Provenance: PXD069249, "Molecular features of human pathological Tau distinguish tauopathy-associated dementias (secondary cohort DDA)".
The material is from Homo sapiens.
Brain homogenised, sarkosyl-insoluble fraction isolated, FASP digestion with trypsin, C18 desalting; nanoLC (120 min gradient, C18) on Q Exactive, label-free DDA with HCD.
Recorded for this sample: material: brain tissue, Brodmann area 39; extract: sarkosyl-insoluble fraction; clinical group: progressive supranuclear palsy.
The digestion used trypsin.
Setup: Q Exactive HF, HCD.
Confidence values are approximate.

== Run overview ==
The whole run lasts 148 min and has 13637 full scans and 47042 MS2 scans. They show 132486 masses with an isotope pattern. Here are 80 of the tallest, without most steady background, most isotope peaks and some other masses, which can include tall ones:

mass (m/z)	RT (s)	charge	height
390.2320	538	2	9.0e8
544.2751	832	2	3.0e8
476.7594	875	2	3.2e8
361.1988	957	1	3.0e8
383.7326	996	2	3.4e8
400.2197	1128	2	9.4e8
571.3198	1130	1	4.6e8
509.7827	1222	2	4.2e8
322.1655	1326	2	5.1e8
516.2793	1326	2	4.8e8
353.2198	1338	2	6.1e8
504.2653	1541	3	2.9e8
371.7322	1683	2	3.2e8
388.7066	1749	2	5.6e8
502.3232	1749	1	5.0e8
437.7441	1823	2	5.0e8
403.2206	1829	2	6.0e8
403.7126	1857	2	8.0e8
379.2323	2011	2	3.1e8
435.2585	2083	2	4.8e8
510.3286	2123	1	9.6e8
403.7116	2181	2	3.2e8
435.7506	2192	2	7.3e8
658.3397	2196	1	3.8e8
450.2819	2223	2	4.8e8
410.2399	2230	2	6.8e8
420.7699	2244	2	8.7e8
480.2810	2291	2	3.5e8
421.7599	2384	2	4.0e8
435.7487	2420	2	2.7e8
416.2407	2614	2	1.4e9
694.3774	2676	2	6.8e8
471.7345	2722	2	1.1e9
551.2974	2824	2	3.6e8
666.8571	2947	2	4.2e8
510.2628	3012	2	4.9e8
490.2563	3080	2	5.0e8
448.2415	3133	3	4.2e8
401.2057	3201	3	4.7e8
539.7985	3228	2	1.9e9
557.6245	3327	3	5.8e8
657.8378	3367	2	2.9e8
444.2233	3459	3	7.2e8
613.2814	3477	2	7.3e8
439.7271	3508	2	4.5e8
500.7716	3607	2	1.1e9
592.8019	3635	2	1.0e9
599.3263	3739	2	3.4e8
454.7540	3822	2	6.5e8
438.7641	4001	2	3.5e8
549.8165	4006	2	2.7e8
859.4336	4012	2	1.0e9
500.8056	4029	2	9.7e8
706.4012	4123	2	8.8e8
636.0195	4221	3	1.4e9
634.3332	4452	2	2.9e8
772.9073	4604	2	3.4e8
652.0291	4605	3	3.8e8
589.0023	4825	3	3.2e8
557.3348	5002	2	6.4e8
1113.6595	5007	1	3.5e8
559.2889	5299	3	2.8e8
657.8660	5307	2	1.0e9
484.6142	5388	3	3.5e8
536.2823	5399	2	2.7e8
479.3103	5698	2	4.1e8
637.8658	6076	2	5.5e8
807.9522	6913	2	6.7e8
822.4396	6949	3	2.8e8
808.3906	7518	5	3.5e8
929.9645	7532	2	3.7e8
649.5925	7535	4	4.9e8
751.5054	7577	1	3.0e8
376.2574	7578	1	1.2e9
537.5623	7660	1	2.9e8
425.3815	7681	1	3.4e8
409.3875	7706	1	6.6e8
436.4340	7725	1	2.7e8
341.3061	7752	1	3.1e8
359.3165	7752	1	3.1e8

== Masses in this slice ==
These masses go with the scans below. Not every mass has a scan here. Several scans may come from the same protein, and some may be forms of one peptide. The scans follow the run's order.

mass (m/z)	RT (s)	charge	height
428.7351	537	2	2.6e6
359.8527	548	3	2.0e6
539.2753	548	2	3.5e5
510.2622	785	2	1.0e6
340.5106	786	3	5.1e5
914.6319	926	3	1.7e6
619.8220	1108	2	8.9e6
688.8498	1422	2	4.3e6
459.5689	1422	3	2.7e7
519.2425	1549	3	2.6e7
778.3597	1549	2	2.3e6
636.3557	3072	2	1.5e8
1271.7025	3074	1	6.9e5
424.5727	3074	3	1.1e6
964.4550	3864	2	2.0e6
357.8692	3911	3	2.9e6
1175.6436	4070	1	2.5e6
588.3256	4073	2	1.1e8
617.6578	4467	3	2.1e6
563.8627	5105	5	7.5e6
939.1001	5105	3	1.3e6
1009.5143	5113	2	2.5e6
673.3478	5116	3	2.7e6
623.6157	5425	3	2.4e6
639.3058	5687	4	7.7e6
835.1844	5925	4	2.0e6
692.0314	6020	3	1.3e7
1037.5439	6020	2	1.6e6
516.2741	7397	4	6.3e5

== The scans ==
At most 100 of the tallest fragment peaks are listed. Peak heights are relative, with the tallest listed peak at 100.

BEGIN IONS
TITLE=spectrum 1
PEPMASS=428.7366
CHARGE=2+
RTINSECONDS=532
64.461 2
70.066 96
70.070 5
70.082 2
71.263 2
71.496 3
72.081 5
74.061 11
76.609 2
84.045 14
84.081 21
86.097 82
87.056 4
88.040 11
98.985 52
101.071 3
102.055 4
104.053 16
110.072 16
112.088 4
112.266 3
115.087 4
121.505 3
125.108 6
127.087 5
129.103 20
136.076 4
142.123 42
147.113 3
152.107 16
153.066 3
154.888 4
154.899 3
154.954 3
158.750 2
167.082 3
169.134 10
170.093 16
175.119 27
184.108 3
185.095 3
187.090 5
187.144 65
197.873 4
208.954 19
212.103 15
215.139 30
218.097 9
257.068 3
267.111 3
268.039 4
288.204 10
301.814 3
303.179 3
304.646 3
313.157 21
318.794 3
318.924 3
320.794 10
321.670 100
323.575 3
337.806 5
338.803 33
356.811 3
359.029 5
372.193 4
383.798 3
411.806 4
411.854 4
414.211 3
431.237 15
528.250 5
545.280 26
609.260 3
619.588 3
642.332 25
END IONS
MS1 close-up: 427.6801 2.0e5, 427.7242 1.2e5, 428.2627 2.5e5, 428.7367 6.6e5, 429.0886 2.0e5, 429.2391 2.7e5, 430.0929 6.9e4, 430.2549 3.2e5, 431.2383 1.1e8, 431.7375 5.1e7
Best match: LTPNQQR
How sure: 0.99
From: Neural cell adhesion molecule 1 (NCAM1, P13591)
Ion assignments:
- 70.066: P immonium
- 74.061: T immonium
- 84.045: Q-NH3 immonium
- 86.097: L/I immonium
- 87.056: N immonium
- 101.071: Q immonium
- 112.088: R-NH3 immonium
- 175.119: y1
- 184.108: int PN-CO
- 187.144: a2
- 212.103: int PN
- 215.139: b2
- 303.179: y2
- 313.157: y5-NH3++
- 321.670: y5++
- 372.193: y6++
- 414.211: y3-NH3
- 431.237: y3
- 528.250: y4-NH3
- 545.280: y4
- 642.332: y5

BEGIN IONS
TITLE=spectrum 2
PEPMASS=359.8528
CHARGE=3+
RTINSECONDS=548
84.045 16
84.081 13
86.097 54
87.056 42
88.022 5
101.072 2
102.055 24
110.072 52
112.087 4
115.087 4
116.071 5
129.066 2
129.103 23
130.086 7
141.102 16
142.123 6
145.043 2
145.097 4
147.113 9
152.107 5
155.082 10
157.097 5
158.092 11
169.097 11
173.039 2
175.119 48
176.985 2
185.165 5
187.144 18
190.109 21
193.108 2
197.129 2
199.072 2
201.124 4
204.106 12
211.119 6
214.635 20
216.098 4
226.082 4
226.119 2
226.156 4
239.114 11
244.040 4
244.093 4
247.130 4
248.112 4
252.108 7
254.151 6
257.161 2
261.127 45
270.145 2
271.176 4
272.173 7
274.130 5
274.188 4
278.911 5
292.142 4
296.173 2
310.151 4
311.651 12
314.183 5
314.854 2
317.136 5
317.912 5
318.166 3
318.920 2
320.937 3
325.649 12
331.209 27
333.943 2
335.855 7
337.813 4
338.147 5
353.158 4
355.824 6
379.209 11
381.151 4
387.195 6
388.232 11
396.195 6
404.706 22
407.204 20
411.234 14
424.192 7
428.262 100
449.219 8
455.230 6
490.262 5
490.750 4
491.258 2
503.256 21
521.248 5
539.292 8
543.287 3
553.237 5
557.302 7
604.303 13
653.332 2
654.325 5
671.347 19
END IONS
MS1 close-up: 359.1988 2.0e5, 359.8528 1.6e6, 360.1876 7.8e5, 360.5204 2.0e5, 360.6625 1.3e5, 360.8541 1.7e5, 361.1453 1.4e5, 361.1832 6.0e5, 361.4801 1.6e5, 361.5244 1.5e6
Best match: PATHNEPGVR
How sure: 0.99
From: Septin-11 (SEPTIN11, Q9NVA2)
Ion assignments:
- 84.045: E-H2O immonium
- 87.056: N immonium
- 102.055: E immonium
- 110.072: H immonium
- 112.087: R-NH3 immonium
- 129.103: int GV-CO
- 141.102: a2
- 155.082: int PG
- 157.097: int GV
- 158.092: y1-NH3
- 169.097: b2
- 175.119: y1
- 204.106: b4++
- 211.119: int TH-CO
- 214.635: y4++
- 216.098: int NE-CO
- 226.082: int NE-H2O
- 239.114: int TH
- 244.093: int NE
- 252.108: int HN
- 254.151: int PGV
- 257.161: y2-NH3
- 261.127: b5++
- 270.145: b3
- 274.188: y2
- 292.142: int ATH-H2O
- 310.151: int ATH
- 314.183: y3-NH3
- 317.136: b6-NH3++
- 325.649: b6++
- 331.209: y3
- 353.158: int THN
- 379.209: a4
- 381.151: int HNE
- 396.195: y7-NH3++
- 404.706: y7++
- 407.204: b4
- 411.234: y4-NH3
- 424.192: int ATHN
- 428.262: y4
- 455.230: y8++
- 490.750: y9++
- 521.248: b5
- 539.292: y5-H2O
- 557.302: y5
- 653.332: y6-H2O
- 654.325: y6-NH3
- 671.347: y6

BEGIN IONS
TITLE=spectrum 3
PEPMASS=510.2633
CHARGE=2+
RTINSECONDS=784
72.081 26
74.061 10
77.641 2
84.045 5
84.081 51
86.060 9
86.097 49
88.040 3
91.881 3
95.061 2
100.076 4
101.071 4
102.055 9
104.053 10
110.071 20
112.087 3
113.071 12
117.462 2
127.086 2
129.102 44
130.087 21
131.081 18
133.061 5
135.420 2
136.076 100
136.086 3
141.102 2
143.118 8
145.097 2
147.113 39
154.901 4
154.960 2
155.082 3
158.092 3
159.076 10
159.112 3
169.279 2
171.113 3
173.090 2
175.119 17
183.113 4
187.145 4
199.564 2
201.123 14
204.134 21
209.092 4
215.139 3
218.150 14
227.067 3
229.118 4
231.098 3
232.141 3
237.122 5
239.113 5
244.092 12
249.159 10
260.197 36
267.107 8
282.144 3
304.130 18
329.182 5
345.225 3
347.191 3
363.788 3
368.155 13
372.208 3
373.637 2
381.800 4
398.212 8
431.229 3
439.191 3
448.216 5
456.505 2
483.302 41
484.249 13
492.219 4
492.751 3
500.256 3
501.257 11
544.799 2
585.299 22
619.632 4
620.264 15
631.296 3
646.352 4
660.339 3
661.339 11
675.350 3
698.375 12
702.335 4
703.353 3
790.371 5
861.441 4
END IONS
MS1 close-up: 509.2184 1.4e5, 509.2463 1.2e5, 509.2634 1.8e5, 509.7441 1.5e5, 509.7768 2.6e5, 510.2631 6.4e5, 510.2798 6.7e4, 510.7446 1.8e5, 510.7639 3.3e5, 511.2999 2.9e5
Best match: GTYLTHEAK
How sure: 0.99
From: Cell adhesion molecule 3 (CADM3, Q8N126)
Ion assignments:
- 74.061: T immonium
- 84.045: E-H2O immonium
- 84.081: K-NH3 immonium
- 86.097: L/I immonium
- 102.055: E immonium
- 110.071: H immonium
- 129.102: y1-H2O
- 130.087: y1-NH3
- 131.081: a2
- 136.076: Y immonium
- 147.113: y1
- 159.076: b2
- 187.145: int LT-CO
- 201.123: y2-NH3
- 215.139: int LT
- 218.150: y2
- 239.113: int TH
- 267.107: int HE
- 304.130: b3-H2O
- 329.182: y3-H2O
- 347.191: y3
- 368.155: int THE
- 431.229: y7++
- 439.191: int THEA
- 484.249: y4
- 501.257: prec-H2O++
- 585.299: y5
- 698.375: y6
- 861.441: y7

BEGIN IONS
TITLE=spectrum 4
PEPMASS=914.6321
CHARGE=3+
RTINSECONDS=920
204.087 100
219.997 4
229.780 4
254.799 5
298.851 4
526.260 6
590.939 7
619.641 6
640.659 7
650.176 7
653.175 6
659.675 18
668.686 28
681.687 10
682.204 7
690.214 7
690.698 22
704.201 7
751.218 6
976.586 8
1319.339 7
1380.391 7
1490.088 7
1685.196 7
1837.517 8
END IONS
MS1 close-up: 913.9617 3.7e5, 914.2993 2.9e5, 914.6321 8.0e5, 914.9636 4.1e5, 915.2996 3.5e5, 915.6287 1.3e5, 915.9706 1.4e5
Best match: unknown

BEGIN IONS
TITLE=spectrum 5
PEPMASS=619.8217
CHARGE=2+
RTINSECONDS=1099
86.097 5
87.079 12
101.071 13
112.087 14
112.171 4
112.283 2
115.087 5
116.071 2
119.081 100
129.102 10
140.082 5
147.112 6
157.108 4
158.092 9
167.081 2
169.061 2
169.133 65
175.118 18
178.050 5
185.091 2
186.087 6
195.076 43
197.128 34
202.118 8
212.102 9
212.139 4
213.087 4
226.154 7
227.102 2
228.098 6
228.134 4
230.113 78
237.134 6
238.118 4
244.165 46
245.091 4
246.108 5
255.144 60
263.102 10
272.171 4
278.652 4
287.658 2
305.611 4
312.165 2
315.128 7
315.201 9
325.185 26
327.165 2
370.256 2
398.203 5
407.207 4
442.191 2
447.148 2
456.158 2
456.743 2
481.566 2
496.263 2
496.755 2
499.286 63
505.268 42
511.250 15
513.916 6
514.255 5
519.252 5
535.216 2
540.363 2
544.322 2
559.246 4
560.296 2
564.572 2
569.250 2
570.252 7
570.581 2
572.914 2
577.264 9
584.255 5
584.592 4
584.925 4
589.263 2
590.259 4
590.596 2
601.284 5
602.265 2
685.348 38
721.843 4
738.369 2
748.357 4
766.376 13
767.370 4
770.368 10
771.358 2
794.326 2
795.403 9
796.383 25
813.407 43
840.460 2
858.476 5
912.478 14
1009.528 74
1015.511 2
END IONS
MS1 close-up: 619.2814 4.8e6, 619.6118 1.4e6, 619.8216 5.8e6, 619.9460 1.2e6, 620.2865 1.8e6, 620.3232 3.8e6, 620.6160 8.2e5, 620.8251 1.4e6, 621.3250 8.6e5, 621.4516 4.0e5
Best match: TQPVQGEPSAPK
How sure: 0.99
From: Neural cell adhesion molecule 1 (NCAM1, P13591)
Ion assignments:
- 101.071: Q immonium
- 129.102: y1-H2O
- 147.112: y1
- 158.092: int QG-CO
- 167.081: int PS-H2O
- 169.133: int PV-CO
- 185.091: int PS
- 186.087: int QG
- 197.128: int PV
- 202.118: a2
- 212.102: b2-H2O
- 213.087: b2-NH3
- 226.154: y2-H2O
- 227.102: int EP
- 228.134: int VQ
- 230.113: b2
- 244.165: y2
- 315.128: int QGE
- 315.201: y3
- 325.185: int QPV
- 327.165: b3
- 398.203: y8-H2O++
- 407.207: y8++
- 456.743: y9++
- 496.263: y10-H2O++
- 496.755: y10-NH3++
- 499.286: y5
- 505.268: y10++
- 511.250: int PVQGE
- 560.296: y11-H2O++
- 685.348: y7
- 795.403: y8-H2O
- 796.383: y8-NH3
- 813.407: y8
- 912.478: y9
- 1009.528: y10

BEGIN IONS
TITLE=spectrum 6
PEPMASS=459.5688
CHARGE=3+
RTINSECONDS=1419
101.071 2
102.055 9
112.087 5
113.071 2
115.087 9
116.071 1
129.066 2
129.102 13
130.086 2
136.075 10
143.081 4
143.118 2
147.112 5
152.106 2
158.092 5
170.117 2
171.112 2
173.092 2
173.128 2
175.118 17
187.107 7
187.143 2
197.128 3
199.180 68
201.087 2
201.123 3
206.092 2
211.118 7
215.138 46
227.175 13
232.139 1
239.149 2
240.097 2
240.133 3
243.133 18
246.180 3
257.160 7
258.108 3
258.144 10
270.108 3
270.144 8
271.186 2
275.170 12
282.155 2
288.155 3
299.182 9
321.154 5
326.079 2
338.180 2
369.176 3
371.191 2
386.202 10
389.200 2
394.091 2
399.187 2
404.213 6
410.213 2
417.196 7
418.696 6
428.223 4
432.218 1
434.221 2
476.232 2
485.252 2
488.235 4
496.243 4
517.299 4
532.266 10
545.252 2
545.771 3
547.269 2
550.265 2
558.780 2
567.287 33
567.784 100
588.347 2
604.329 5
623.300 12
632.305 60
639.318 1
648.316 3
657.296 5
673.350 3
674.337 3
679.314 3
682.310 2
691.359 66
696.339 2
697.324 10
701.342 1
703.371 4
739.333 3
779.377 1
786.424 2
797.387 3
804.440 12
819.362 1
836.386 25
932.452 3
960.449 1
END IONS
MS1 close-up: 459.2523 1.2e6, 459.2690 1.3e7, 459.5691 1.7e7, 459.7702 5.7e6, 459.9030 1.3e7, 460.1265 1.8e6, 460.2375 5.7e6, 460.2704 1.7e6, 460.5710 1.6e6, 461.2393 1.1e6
Best match: LEAARPGDAGTYR
How sure: 0.99
From: Immunoglobulin superfamily member 8 (IGSF8, Q969P0)
Ion assignments:
- 101.071: int AG-CO
- 102.055: E immonium
- 112.087: R-NH3 immonium
- 115.087: int AA-CO
- 129.066: int AG
- 136.075: Y immonium
- 143.081: int AA
- 158.092: y1-NH3
- 173.092: int EA-CO
- 175.118: y1
- 201.087: int EA
- 215.138: a2
- 243.133: b2
- 270.108: int PGD
- 299.182: int AAR
- 321.154: y2-NH3
- 338.180: y2
- 418.696: y8++
- 428.223: int EAAR
- 432.218: b9-H2O++
- 488.235: y9-NH3++
- 532.266: y10++
- 550.265: y5-NH3
- 558.780: y11-H2O++
- 567.287: y5
- 567.784: y11++
- 623.300: y12-H2O++
- 632.305: y12++
- 682.310: y6
- 739.333: y7
- 819.362: y8-NH3
- 836.386: y8
Likely interfering peptide: IISSIEQK, charge 2, m/z 459.27; its peaks: y1 147.112, b2 227.175, y2 275.170, y3 404.213, y4 517.299, y5 604.329, y6 691.359, y7 804.440

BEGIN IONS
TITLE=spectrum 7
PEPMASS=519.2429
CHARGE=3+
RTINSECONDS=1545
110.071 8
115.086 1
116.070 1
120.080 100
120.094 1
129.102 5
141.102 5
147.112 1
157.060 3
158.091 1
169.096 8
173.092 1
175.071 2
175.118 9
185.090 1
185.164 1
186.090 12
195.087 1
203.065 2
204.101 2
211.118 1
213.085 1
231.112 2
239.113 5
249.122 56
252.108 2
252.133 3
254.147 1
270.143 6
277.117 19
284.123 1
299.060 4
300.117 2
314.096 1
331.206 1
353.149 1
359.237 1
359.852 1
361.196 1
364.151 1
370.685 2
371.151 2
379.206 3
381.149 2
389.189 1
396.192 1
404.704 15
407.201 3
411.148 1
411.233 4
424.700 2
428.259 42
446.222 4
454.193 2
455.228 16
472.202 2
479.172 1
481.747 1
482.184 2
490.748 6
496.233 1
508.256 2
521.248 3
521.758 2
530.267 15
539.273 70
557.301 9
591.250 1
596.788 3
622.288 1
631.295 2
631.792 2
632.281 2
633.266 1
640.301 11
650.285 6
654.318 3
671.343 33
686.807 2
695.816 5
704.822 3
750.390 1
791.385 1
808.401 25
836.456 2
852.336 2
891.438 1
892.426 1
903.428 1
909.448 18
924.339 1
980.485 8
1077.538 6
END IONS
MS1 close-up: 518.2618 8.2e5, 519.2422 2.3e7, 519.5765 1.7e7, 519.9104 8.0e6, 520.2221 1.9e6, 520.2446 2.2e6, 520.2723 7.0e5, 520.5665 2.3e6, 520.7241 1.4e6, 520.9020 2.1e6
Against scan 2, this peptide measures about 478.17 Da heavier. The peaks in common include scan 2's y1, y3, y4, y5, y6, y7++, y8++ and y9++.
Best match: FESDPATHNEPGVR
How sure: 0.99
From: Septin-11 (SEPTIN11, Q9NVA2)
Ion assignments:
- 110.071: H immonium
- 120.080: F immonium
- 141.102: int PA-CO
- 158.091: y1-NH3
- 169.096: int PA
- 173.092: int AT
- 175.071: int SD-CO
- 175.118: y1
- 185.090: int DP-CO
- 203.065: int SD
- 211.118: int TH-CO
- 213.085: int DP
- 239.113: int TH
- 249.122: a2
- 252.108: int HN
- 252.133: int PAT-H2O
- 254.147: int PGV
- 270.143: int PAT
- 277.117: b2
- 284.123: int DPA
- 300.117: int SDP
- 331.206: y3
- 364.151: b3
- 371.151: int SDPA
- 381.149: int HNE
- 396.192: y7-NH3++
- 404.704: y7++
- 407.201: int PATH
- 411.233: y4-NH3
- 428.259: y4
- 446.222: y8-H2O++
- 455.228: y8++
- 479.172: b4
- 490.748: y9++
- 530.267: y10-H2O++
- 539.273: y10++
- 557.301: y5
- 596.788: y11++
- 631.295: y12-H2O++
- 631.792: y12-NH3++
- 640.301: y12++
- 650.285: int PATHNE
- 654.318: y6-NH3
- 671.343: y6
- 695.816: y13-H2O++
- 704.822: y13++
- 808.401: y7
- 891.438: y8-H2O
- 892.426: y8-NH3
- 909.448: y8
- 980.485: y9
- 1077.538: y10

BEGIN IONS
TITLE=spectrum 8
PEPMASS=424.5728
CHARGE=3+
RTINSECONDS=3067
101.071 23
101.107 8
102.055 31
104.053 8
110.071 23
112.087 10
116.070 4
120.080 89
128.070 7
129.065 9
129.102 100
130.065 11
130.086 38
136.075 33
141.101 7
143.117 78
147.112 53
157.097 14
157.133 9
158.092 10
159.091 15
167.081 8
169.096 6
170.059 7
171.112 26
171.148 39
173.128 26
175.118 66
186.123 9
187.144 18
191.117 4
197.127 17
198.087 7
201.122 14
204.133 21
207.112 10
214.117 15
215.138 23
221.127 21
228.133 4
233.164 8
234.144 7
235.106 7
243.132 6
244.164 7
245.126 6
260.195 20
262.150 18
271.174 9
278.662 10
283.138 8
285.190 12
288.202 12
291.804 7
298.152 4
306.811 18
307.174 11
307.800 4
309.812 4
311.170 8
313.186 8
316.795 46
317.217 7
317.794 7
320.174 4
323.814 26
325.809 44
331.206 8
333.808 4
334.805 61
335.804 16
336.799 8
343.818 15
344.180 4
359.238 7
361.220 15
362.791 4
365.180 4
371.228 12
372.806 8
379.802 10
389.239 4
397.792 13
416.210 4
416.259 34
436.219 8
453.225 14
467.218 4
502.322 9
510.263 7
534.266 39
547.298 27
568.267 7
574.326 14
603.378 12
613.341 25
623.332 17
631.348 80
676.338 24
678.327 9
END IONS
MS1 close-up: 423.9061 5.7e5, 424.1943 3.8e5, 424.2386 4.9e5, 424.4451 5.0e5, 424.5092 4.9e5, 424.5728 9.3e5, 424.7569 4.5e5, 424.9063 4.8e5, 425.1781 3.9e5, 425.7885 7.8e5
Best match: VGGVQSLGGTGALR
How sure: 0.99
From: Aspartate aminotransferase, cytoplasmic (GOT1, P17174)
Ion assignments:
- 101.071: Q immonium
- 112.087: R-NH3 immonium
- 129.102: a2
- 157.097: b2
- 158.092: y1-NH3
- 175.118: y1
- 186.123: a3
- 214.117: b3
- 228.133: int LGG
- 271.174: y2-NH3
- 278.662: y6-H2O++
- 285.190: a4
- 288.202: y2
- 307.174: y7-H2O++
- 313.186: b4
- 359.238: y3
- 416.259: y4
- 510.263: b6-H2O
- 574.326: y6
- 613.341: y7-H2O
- 631.348: y7

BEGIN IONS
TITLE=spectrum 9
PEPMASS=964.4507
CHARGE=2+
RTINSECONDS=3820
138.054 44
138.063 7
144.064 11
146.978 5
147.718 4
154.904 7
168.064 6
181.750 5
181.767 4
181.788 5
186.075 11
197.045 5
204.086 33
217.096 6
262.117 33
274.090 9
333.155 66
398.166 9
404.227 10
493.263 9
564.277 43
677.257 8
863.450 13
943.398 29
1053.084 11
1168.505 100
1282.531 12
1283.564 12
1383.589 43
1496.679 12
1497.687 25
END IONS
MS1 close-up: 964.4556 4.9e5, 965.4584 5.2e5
Best match: FNAVLTNPQGDYDTSTGK
How sure: 0.90
From: Complement C1q subcomponent subunit C (C1QC, P02747)
Ion assignments:
- 262.117: b2
- 333.155: b3
- 398.166: int PQGD
- 493.263: y5
- 943.398: y9
- 1168.505: y11
- 1282.531: y12
- 1383.589: y13
- 1496.679: y14

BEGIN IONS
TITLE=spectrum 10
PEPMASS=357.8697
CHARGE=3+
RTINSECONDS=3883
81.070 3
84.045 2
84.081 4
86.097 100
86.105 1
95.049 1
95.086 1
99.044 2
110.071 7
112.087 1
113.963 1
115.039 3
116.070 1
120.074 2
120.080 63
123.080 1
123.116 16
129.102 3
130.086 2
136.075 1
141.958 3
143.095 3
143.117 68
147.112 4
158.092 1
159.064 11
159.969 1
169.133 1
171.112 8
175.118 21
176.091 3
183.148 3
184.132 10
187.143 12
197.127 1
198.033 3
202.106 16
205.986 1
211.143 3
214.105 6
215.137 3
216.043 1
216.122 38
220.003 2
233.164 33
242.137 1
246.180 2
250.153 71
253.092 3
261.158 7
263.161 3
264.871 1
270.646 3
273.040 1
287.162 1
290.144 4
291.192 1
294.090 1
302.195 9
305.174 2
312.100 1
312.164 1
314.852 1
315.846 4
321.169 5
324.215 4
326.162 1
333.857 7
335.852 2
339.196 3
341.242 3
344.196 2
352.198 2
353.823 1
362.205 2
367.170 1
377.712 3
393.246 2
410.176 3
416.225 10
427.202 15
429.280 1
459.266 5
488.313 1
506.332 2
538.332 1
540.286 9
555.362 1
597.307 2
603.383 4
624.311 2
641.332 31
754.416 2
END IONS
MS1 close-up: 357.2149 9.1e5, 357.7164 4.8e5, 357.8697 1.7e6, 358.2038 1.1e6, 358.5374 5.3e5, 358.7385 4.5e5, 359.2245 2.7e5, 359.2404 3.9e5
Best match: GLFITIHDR
How sure: 0.99
From: NADP-dependent malic enzyme (ME1, P48163)
Ion assignments:
- 86.097: L/I immonium
- 110.071: H immonium
- 112.087: R-NH3 immonium
- 120.080: F immonium
- 143.117: a2
- 158.092: y1-NH3
- 171.112: b2
- 175.118: y1
- 187.143: int IT-CO
- 197.127: int IT-H2O
- 214.105: y3++
- 215.137: int IT
- 233.164: int LF-CO
- 253.092: int HD
- 261.158: int LF
- 270.646: y4++
- 290.144: y2
- 312.164: y5-H2O++
- 321.169: y5++
- 344.196: int FIT-H2O
- 352.198: int TIH
- 362.205: int FIT
- 377.712: y6++
- 410.176: y3-NH3
- 427.202: y3
- 540.286: y4
- 624.311: y5-NH3
- 641.332: y5
- 754.416: y6

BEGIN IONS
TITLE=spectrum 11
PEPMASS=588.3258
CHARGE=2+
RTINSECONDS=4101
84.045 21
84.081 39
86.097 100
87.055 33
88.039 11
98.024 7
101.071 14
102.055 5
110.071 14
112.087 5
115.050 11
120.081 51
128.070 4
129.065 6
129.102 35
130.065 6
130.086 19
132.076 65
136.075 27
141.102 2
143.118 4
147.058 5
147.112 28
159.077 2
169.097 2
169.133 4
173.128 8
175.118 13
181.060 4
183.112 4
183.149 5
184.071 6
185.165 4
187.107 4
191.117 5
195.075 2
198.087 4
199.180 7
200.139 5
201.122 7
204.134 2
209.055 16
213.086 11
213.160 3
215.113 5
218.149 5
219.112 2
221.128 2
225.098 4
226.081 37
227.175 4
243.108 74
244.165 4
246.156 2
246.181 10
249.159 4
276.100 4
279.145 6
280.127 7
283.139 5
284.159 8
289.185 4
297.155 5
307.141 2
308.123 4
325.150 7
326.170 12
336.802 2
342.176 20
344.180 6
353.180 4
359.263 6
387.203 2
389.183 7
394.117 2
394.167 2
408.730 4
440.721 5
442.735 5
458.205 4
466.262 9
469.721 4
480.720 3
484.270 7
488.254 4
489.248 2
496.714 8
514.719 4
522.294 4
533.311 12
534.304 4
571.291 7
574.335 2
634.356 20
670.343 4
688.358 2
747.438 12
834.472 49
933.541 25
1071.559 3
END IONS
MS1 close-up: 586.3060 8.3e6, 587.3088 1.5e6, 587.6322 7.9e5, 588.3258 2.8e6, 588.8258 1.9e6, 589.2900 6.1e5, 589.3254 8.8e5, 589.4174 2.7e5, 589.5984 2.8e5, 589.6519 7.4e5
Best match: NQVSLTC[Propionamide]LVK
How sure: 0.99
From: Immunoglobulin gamma-1 heavy chain (P0DOX5) (or a close relative)
Ion assignments:
- 84.045: Q-NH3 immonium
- 84.081: K-NH3 immonium
- 86.097: L/I immonium
- 87.055: a1
- 101.071: Q immonium
- 129.102: y1-H2O
- 130.086: y1-NH3
- 147.112: y1
- 169.097: int VS-H2O
- 173.128: int SL-CO
- 183.112: int SL-H2O
- 185.165: int LV-CO
- 187.107: int VS
- 201.122: int SL
- 213.160: int LV
- 215.113: a2
- 225.098: b2-H2O
- 226.081: b2-NH3
- 243.108: b2
- 246.181: y2
- 276.100: int TC[Propionamide]
- 325.150: b3-NH3
- 342.176: b3
- 359.263: y3
- 387.203: int C[Propionamide]LV
- 389.183: int LTC[Propionamide]
- 408.730: y7-H2O++
- 488.254: int TC[Propionamide]LV
- 522.294: y9-H2O++
- 533.311: y4
- 634.356: y5
- 747.438: y6
- 834.472: y7
- 933.541: y8

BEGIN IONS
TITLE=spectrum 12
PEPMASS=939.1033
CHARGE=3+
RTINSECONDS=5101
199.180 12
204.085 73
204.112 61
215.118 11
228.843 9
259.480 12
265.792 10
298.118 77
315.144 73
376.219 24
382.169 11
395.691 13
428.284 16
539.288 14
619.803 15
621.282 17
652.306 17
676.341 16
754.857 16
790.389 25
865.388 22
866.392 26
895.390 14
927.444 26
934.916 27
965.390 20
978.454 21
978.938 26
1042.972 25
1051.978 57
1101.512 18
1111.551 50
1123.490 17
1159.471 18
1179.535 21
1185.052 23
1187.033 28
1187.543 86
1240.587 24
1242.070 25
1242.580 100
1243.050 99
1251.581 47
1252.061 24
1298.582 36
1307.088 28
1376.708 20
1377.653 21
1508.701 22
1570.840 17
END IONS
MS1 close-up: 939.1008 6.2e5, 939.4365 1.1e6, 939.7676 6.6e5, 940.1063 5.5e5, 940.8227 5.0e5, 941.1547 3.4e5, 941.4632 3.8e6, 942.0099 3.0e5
Best match: WQQGNVFSC[Propionamide]SVMHEALHNHYTQK
How sure: 0.99
From: Immunoglobulin gamma-1 heavy chain (P0DOX5) (or a close relative)
Ion assignments:
- 298.118: b2-NH3
- 315.144: b2
- 376.219: y3
- 395.691: y6++
- 539.288: y4
- 676.341: y5
- 754.857: y12++
- 790.389: y6
- 927.444: y7
- 934.916: y15++
- 978.454: y16++
- 1042.972: y17-H2O++
- 1051.978: y17++
- 1101.512: y18++
- 1111.551: y9
- 1187.033: y20++
- 1240.587: y10
- 1242.070: y21-H2O++
- 1242.580: y21-NH3++
- 1377.653: y11
- 1508.701: y12

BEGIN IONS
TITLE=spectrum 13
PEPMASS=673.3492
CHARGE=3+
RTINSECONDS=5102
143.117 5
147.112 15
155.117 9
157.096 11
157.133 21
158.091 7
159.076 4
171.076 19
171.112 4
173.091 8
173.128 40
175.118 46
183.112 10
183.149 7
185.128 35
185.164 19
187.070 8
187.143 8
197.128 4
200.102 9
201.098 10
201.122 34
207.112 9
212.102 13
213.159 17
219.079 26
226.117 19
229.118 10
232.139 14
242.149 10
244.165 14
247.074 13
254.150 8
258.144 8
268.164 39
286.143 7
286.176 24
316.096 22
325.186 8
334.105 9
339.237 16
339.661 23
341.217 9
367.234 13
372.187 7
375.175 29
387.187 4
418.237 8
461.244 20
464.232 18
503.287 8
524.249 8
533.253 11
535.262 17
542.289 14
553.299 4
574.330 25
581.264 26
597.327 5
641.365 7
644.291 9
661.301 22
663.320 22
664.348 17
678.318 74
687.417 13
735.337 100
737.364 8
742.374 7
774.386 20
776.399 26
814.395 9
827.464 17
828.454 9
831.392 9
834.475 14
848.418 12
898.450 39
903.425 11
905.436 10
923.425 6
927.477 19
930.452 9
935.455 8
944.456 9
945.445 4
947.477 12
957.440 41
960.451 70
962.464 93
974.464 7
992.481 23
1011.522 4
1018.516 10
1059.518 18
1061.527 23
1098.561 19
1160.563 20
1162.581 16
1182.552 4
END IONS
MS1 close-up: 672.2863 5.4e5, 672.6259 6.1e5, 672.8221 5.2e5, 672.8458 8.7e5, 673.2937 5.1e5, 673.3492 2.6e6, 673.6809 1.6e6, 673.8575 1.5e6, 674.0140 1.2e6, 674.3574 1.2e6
Best match: LVAQLDTEGVGSLGPGYEGR
How sure: 0.90
From: Immunoglobulin superfamily member 8 (IGSF8, Q969P0)
Ion assignments:
- 158.091: y1-NH3
- 175.118: y1
- 185.164: a2
- 212.102: int GPG
- 213.159: b2
- 232.139: y2
- 258.144: int GSL
- 268.164: int LGP
- 325.186: int LGPG
- 339.661: y6++
- 387.187: int TEGV
- 524.249: y4
- 581.264: y5
- 661.301: y6-NH3
- 678.318: y6
- 735.337: y7
- 831.392: y8-NH3
- 848.418: y8
- 903.425: y18++
- 927.477: b9
- 935.455: y9
- 944.456: y19-NH3++
- 974.464: y10-H2O
- 992.481: y10

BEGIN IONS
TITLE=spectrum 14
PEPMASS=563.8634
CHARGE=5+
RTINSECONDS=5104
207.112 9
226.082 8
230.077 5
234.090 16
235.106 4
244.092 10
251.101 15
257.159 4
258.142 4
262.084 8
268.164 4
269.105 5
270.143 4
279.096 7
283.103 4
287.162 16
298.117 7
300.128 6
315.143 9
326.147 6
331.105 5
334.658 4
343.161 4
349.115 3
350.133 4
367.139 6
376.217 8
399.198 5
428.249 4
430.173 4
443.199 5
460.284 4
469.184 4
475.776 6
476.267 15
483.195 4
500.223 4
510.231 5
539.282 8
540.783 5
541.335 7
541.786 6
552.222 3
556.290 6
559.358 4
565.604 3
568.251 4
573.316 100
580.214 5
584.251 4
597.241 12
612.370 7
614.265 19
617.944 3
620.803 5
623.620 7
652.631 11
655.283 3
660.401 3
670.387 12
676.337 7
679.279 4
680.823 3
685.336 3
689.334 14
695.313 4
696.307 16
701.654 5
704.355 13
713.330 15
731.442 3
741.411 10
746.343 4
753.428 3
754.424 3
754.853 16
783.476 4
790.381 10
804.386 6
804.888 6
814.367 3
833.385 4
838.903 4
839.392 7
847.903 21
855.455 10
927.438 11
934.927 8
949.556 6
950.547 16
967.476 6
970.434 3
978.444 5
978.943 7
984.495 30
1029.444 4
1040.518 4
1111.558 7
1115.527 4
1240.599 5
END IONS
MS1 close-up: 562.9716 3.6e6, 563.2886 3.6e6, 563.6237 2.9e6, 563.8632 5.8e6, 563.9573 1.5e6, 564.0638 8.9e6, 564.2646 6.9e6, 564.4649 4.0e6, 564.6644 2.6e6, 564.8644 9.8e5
The same neutral mass as scan 12, in a different charge state and at about the same time. The peaks in common include scan 12's y5, y6, y7, y9, y10, y12++, y15++ and y16++.
Best match: WQQGNVFSC[Propionamide]SVMHEALHNHYTQK
How sure: 0.99
From: Immunoglobulin gamma-1 heavy chain (P0DOX5) (or a close relative)
Ion assignments:
- 257.159: y2-H2O
- 258.142: y2-NH3
- 270.143: y4++
- 298.117: b2-NH3
- 300.128: int QGN
- 315.143: b2
- 331.105: int SC[Propionamide]S-H2O
- 349.115: int SC[Propionamide]S
- 376.217: y3
- 399.198: int QGNV
- 443.199: b3
- 469.184: int MHEA
- 483.195: b4-NH3
- 500.223: b4
- 539.282: y4
- 565.604: y14+++
- 597.241: b5-NH3
- 614.265: b5
- 620.803: y10++
- 623.620: y15+++
- 652.631: y16+++
- 676.337: y5
- 680.823: y11-NH3++
- 685.336: a6
- 689.334: y11++
- 696.307: b6-NH3
- 701.654: y17+++
- 713.330: b6
- 746.343: y12-NH3++
- 754.853: y12++
- 790.381: y6
- 804.386: y13++
- 804.888: y13++ isotope
- 838.903: y14-H2O++
- 839.392: y14-NH3++
- 847.903: y14++
- 927.438: y7
- 934.927: y15++
- 978.444: y16++
- 978.943: y16++ isotope
- 1040.518: y8
- 1111.558: y9
- 1240.599: y10

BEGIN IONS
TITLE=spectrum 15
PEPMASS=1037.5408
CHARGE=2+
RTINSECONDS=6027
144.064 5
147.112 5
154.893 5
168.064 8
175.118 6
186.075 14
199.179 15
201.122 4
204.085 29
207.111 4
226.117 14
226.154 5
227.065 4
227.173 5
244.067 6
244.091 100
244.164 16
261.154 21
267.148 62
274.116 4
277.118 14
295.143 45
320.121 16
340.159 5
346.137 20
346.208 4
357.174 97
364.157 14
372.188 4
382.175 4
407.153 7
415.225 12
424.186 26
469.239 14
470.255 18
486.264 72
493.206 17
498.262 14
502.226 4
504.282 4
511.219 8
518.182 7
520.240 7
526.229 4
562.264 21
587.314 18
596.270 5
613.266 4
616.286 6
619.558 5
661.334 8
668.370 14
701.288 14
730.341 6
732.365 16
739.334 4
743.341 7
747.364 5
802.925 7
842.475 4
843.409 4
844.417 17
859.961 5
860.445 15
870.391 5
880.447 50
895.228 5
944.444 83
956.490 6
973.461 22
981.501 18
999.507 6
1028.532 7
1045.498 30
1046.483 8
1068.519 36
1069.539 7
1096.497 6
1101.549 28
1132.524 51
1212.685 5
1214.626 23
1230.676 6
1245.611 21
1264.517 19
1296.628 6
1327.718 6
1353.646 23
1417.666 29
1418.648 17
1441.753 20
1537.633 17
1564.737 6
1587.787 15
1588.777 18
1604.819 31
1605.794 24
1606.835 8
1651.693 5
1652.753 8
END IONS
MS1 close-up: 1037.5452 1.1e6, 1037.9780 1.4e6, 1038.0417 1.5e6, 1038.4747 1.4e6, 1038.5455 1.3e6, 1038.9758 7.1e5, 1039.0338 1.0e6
Best match: DQLIYNLLKEEQTPQNK
How sure: 0.99
From: L-lactate dehydrogenase A chain (LDHA, P00338)
Ion assignments:
- 147.112: y1
- 227.065: b2-NH3
- 244.091: b2
- 261.154: y2
- 340.159: int PQN
- 357.174: b3
- 372.188: y3-NH3
- 469.239: y4-NH3
- 470.255: b4
- 486.264: y4
- 504.282: int LIYN
- 587.314: y5
- 616.286: b5-NH3
- 730.341: b6-NH3
- 747.364: b6
- 802.925: y13++
- 843.409: b7-NH3
- 844.417: y7
- 860.445: b7
- 956.490: b8-NH3
- 973.461: y8
- 1028.532: prec-H2O++
- 1101.549: y9
- 1214.626: y10
- 1230.676: b10
- 1327.718: y11
- 1441.753: y12
- 1587.787: y13-NH3
- 1604.819: y13

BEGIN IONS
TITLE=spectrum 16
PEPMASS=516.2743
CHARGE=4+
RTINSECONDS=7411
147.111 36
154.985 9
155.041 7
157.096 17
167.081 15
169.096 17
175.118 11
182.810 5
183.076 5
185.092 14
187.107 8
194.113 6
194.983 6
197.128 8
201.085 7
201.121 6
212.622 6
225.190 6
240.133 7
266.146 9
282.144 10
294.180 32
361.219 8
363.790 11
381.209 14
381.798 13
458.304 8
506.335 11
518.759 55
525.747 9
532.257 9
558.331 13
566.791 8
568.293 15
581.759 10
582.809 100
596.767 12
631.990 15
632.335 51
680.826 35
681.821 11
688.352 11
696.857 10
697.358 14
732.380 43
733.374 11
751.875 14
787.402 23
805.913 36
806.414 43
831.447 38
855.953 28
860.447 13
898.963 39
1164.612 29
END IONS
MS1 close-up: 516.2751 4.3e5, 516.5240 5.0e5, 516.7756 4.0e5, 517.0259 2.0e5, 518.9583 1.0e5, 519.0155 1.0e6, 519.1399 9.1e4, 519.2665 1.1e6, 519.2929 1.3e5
Best match: no peptide assigned

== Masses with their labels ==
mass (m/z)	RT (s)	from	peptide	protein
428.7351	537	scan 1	LTPNQQR	NCAM1
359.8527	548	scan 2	PATHNEPGVR	SEPTIN11
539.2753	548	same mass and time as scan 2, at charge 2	PATHNEPGVR	SEPTIN11
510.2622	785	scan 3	GTYLTHEAK	CADM3
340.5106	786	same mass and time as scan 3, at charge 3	GTYLTHEAK	CADM3
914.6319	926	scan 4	unknown	-
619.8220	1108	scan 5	TQPVQGEPSAPK	NCAM1
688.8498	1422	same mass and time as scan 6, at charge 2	LEAARPGDAGTYR	IGSF8
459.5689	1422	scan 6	LEAARPGDAGTYR	IGSF8
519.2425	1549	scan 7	FESDPATHNEPGVR	SEPTIN11
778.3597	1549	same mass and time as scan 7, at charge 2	FESDPATHNEPGVR	SEPTIN11
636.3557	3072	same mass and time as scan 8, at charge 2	VGGVQSLGGTGALR	GOT1
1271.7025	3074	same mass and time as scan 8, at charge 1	VGGVQSLGGTGALR	GOT1
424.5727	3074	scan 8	VGGVQSLGGTGALR	GOT1
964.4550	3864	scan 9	FNAVLTNPQGDYDTSTGK	C1QC
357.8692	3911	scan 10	GLFITIHDR	ME1
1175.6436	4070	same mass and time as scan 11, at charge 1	NQVSLTC[Propionamide]LVK	Immunoglobulin gamma-1 heavy chain (P0DOX5) (or a close relative)
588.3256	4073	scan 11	NQVSLTC[Propionamide]LVK	Immunoglobulin gamma-1 heavy chain (P0DOX5) (or a close relative)
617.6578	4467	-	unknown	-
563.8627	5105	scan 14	WQQGNVFSC[Propionamide]SVMHEALHNHYTQK	Immunoglobulin gamma-1 heavy chain (P0DOX5) (or a close relative)
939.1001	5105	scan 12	WQQGNVFSC[Propionamide]SVMHEALHNHYTQK	Immunoglobulin gamma-1 heavy chain (P0DOX5) (or a close relative)
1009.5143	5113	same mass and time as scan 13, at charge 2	LVAQLDTEGVGSLGPGYEGR	IGSF8
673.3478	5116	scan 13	LVAQLDTEGVGSLGPGYEGR	IGSF8
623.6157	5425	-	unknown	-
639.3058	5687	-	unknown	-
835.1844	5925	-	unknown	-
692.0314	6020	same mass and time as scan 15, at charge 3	DQLIYNLLKEEQTPQNK	LDHA
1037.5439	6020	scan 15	DQLIYNLLKEEQTPQNK	LDHA
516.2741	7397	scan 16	unknown	-

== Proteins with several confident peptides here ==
- Scans 1 and 5: 2 peptides of Neural cell adhesion molecule 1 (NCAM1, P13591). These scans cover residues 62-68 and 605-616 of its 858 residues.
- Scans 2 and 7: 2 peptides of Septin-11 (SEPTIN11, Q9NVA2). These scans cover residues 66-79 of its 429 residues.
- Scans 6 and 13: 2 peptides of Immunoglobulin superfamily member 8 (IGSF8, Q969P0). These scans cover residues 358-377 and 393-405 of its 613 residues.
- Scans 11, 12 and 14: 2 peptides of Immunoglobulin gamma-1 heavy chain (P0DOX5). These scans cover residues 363-372 and 419-441 of its 449 residues. Each could also come from a close relative.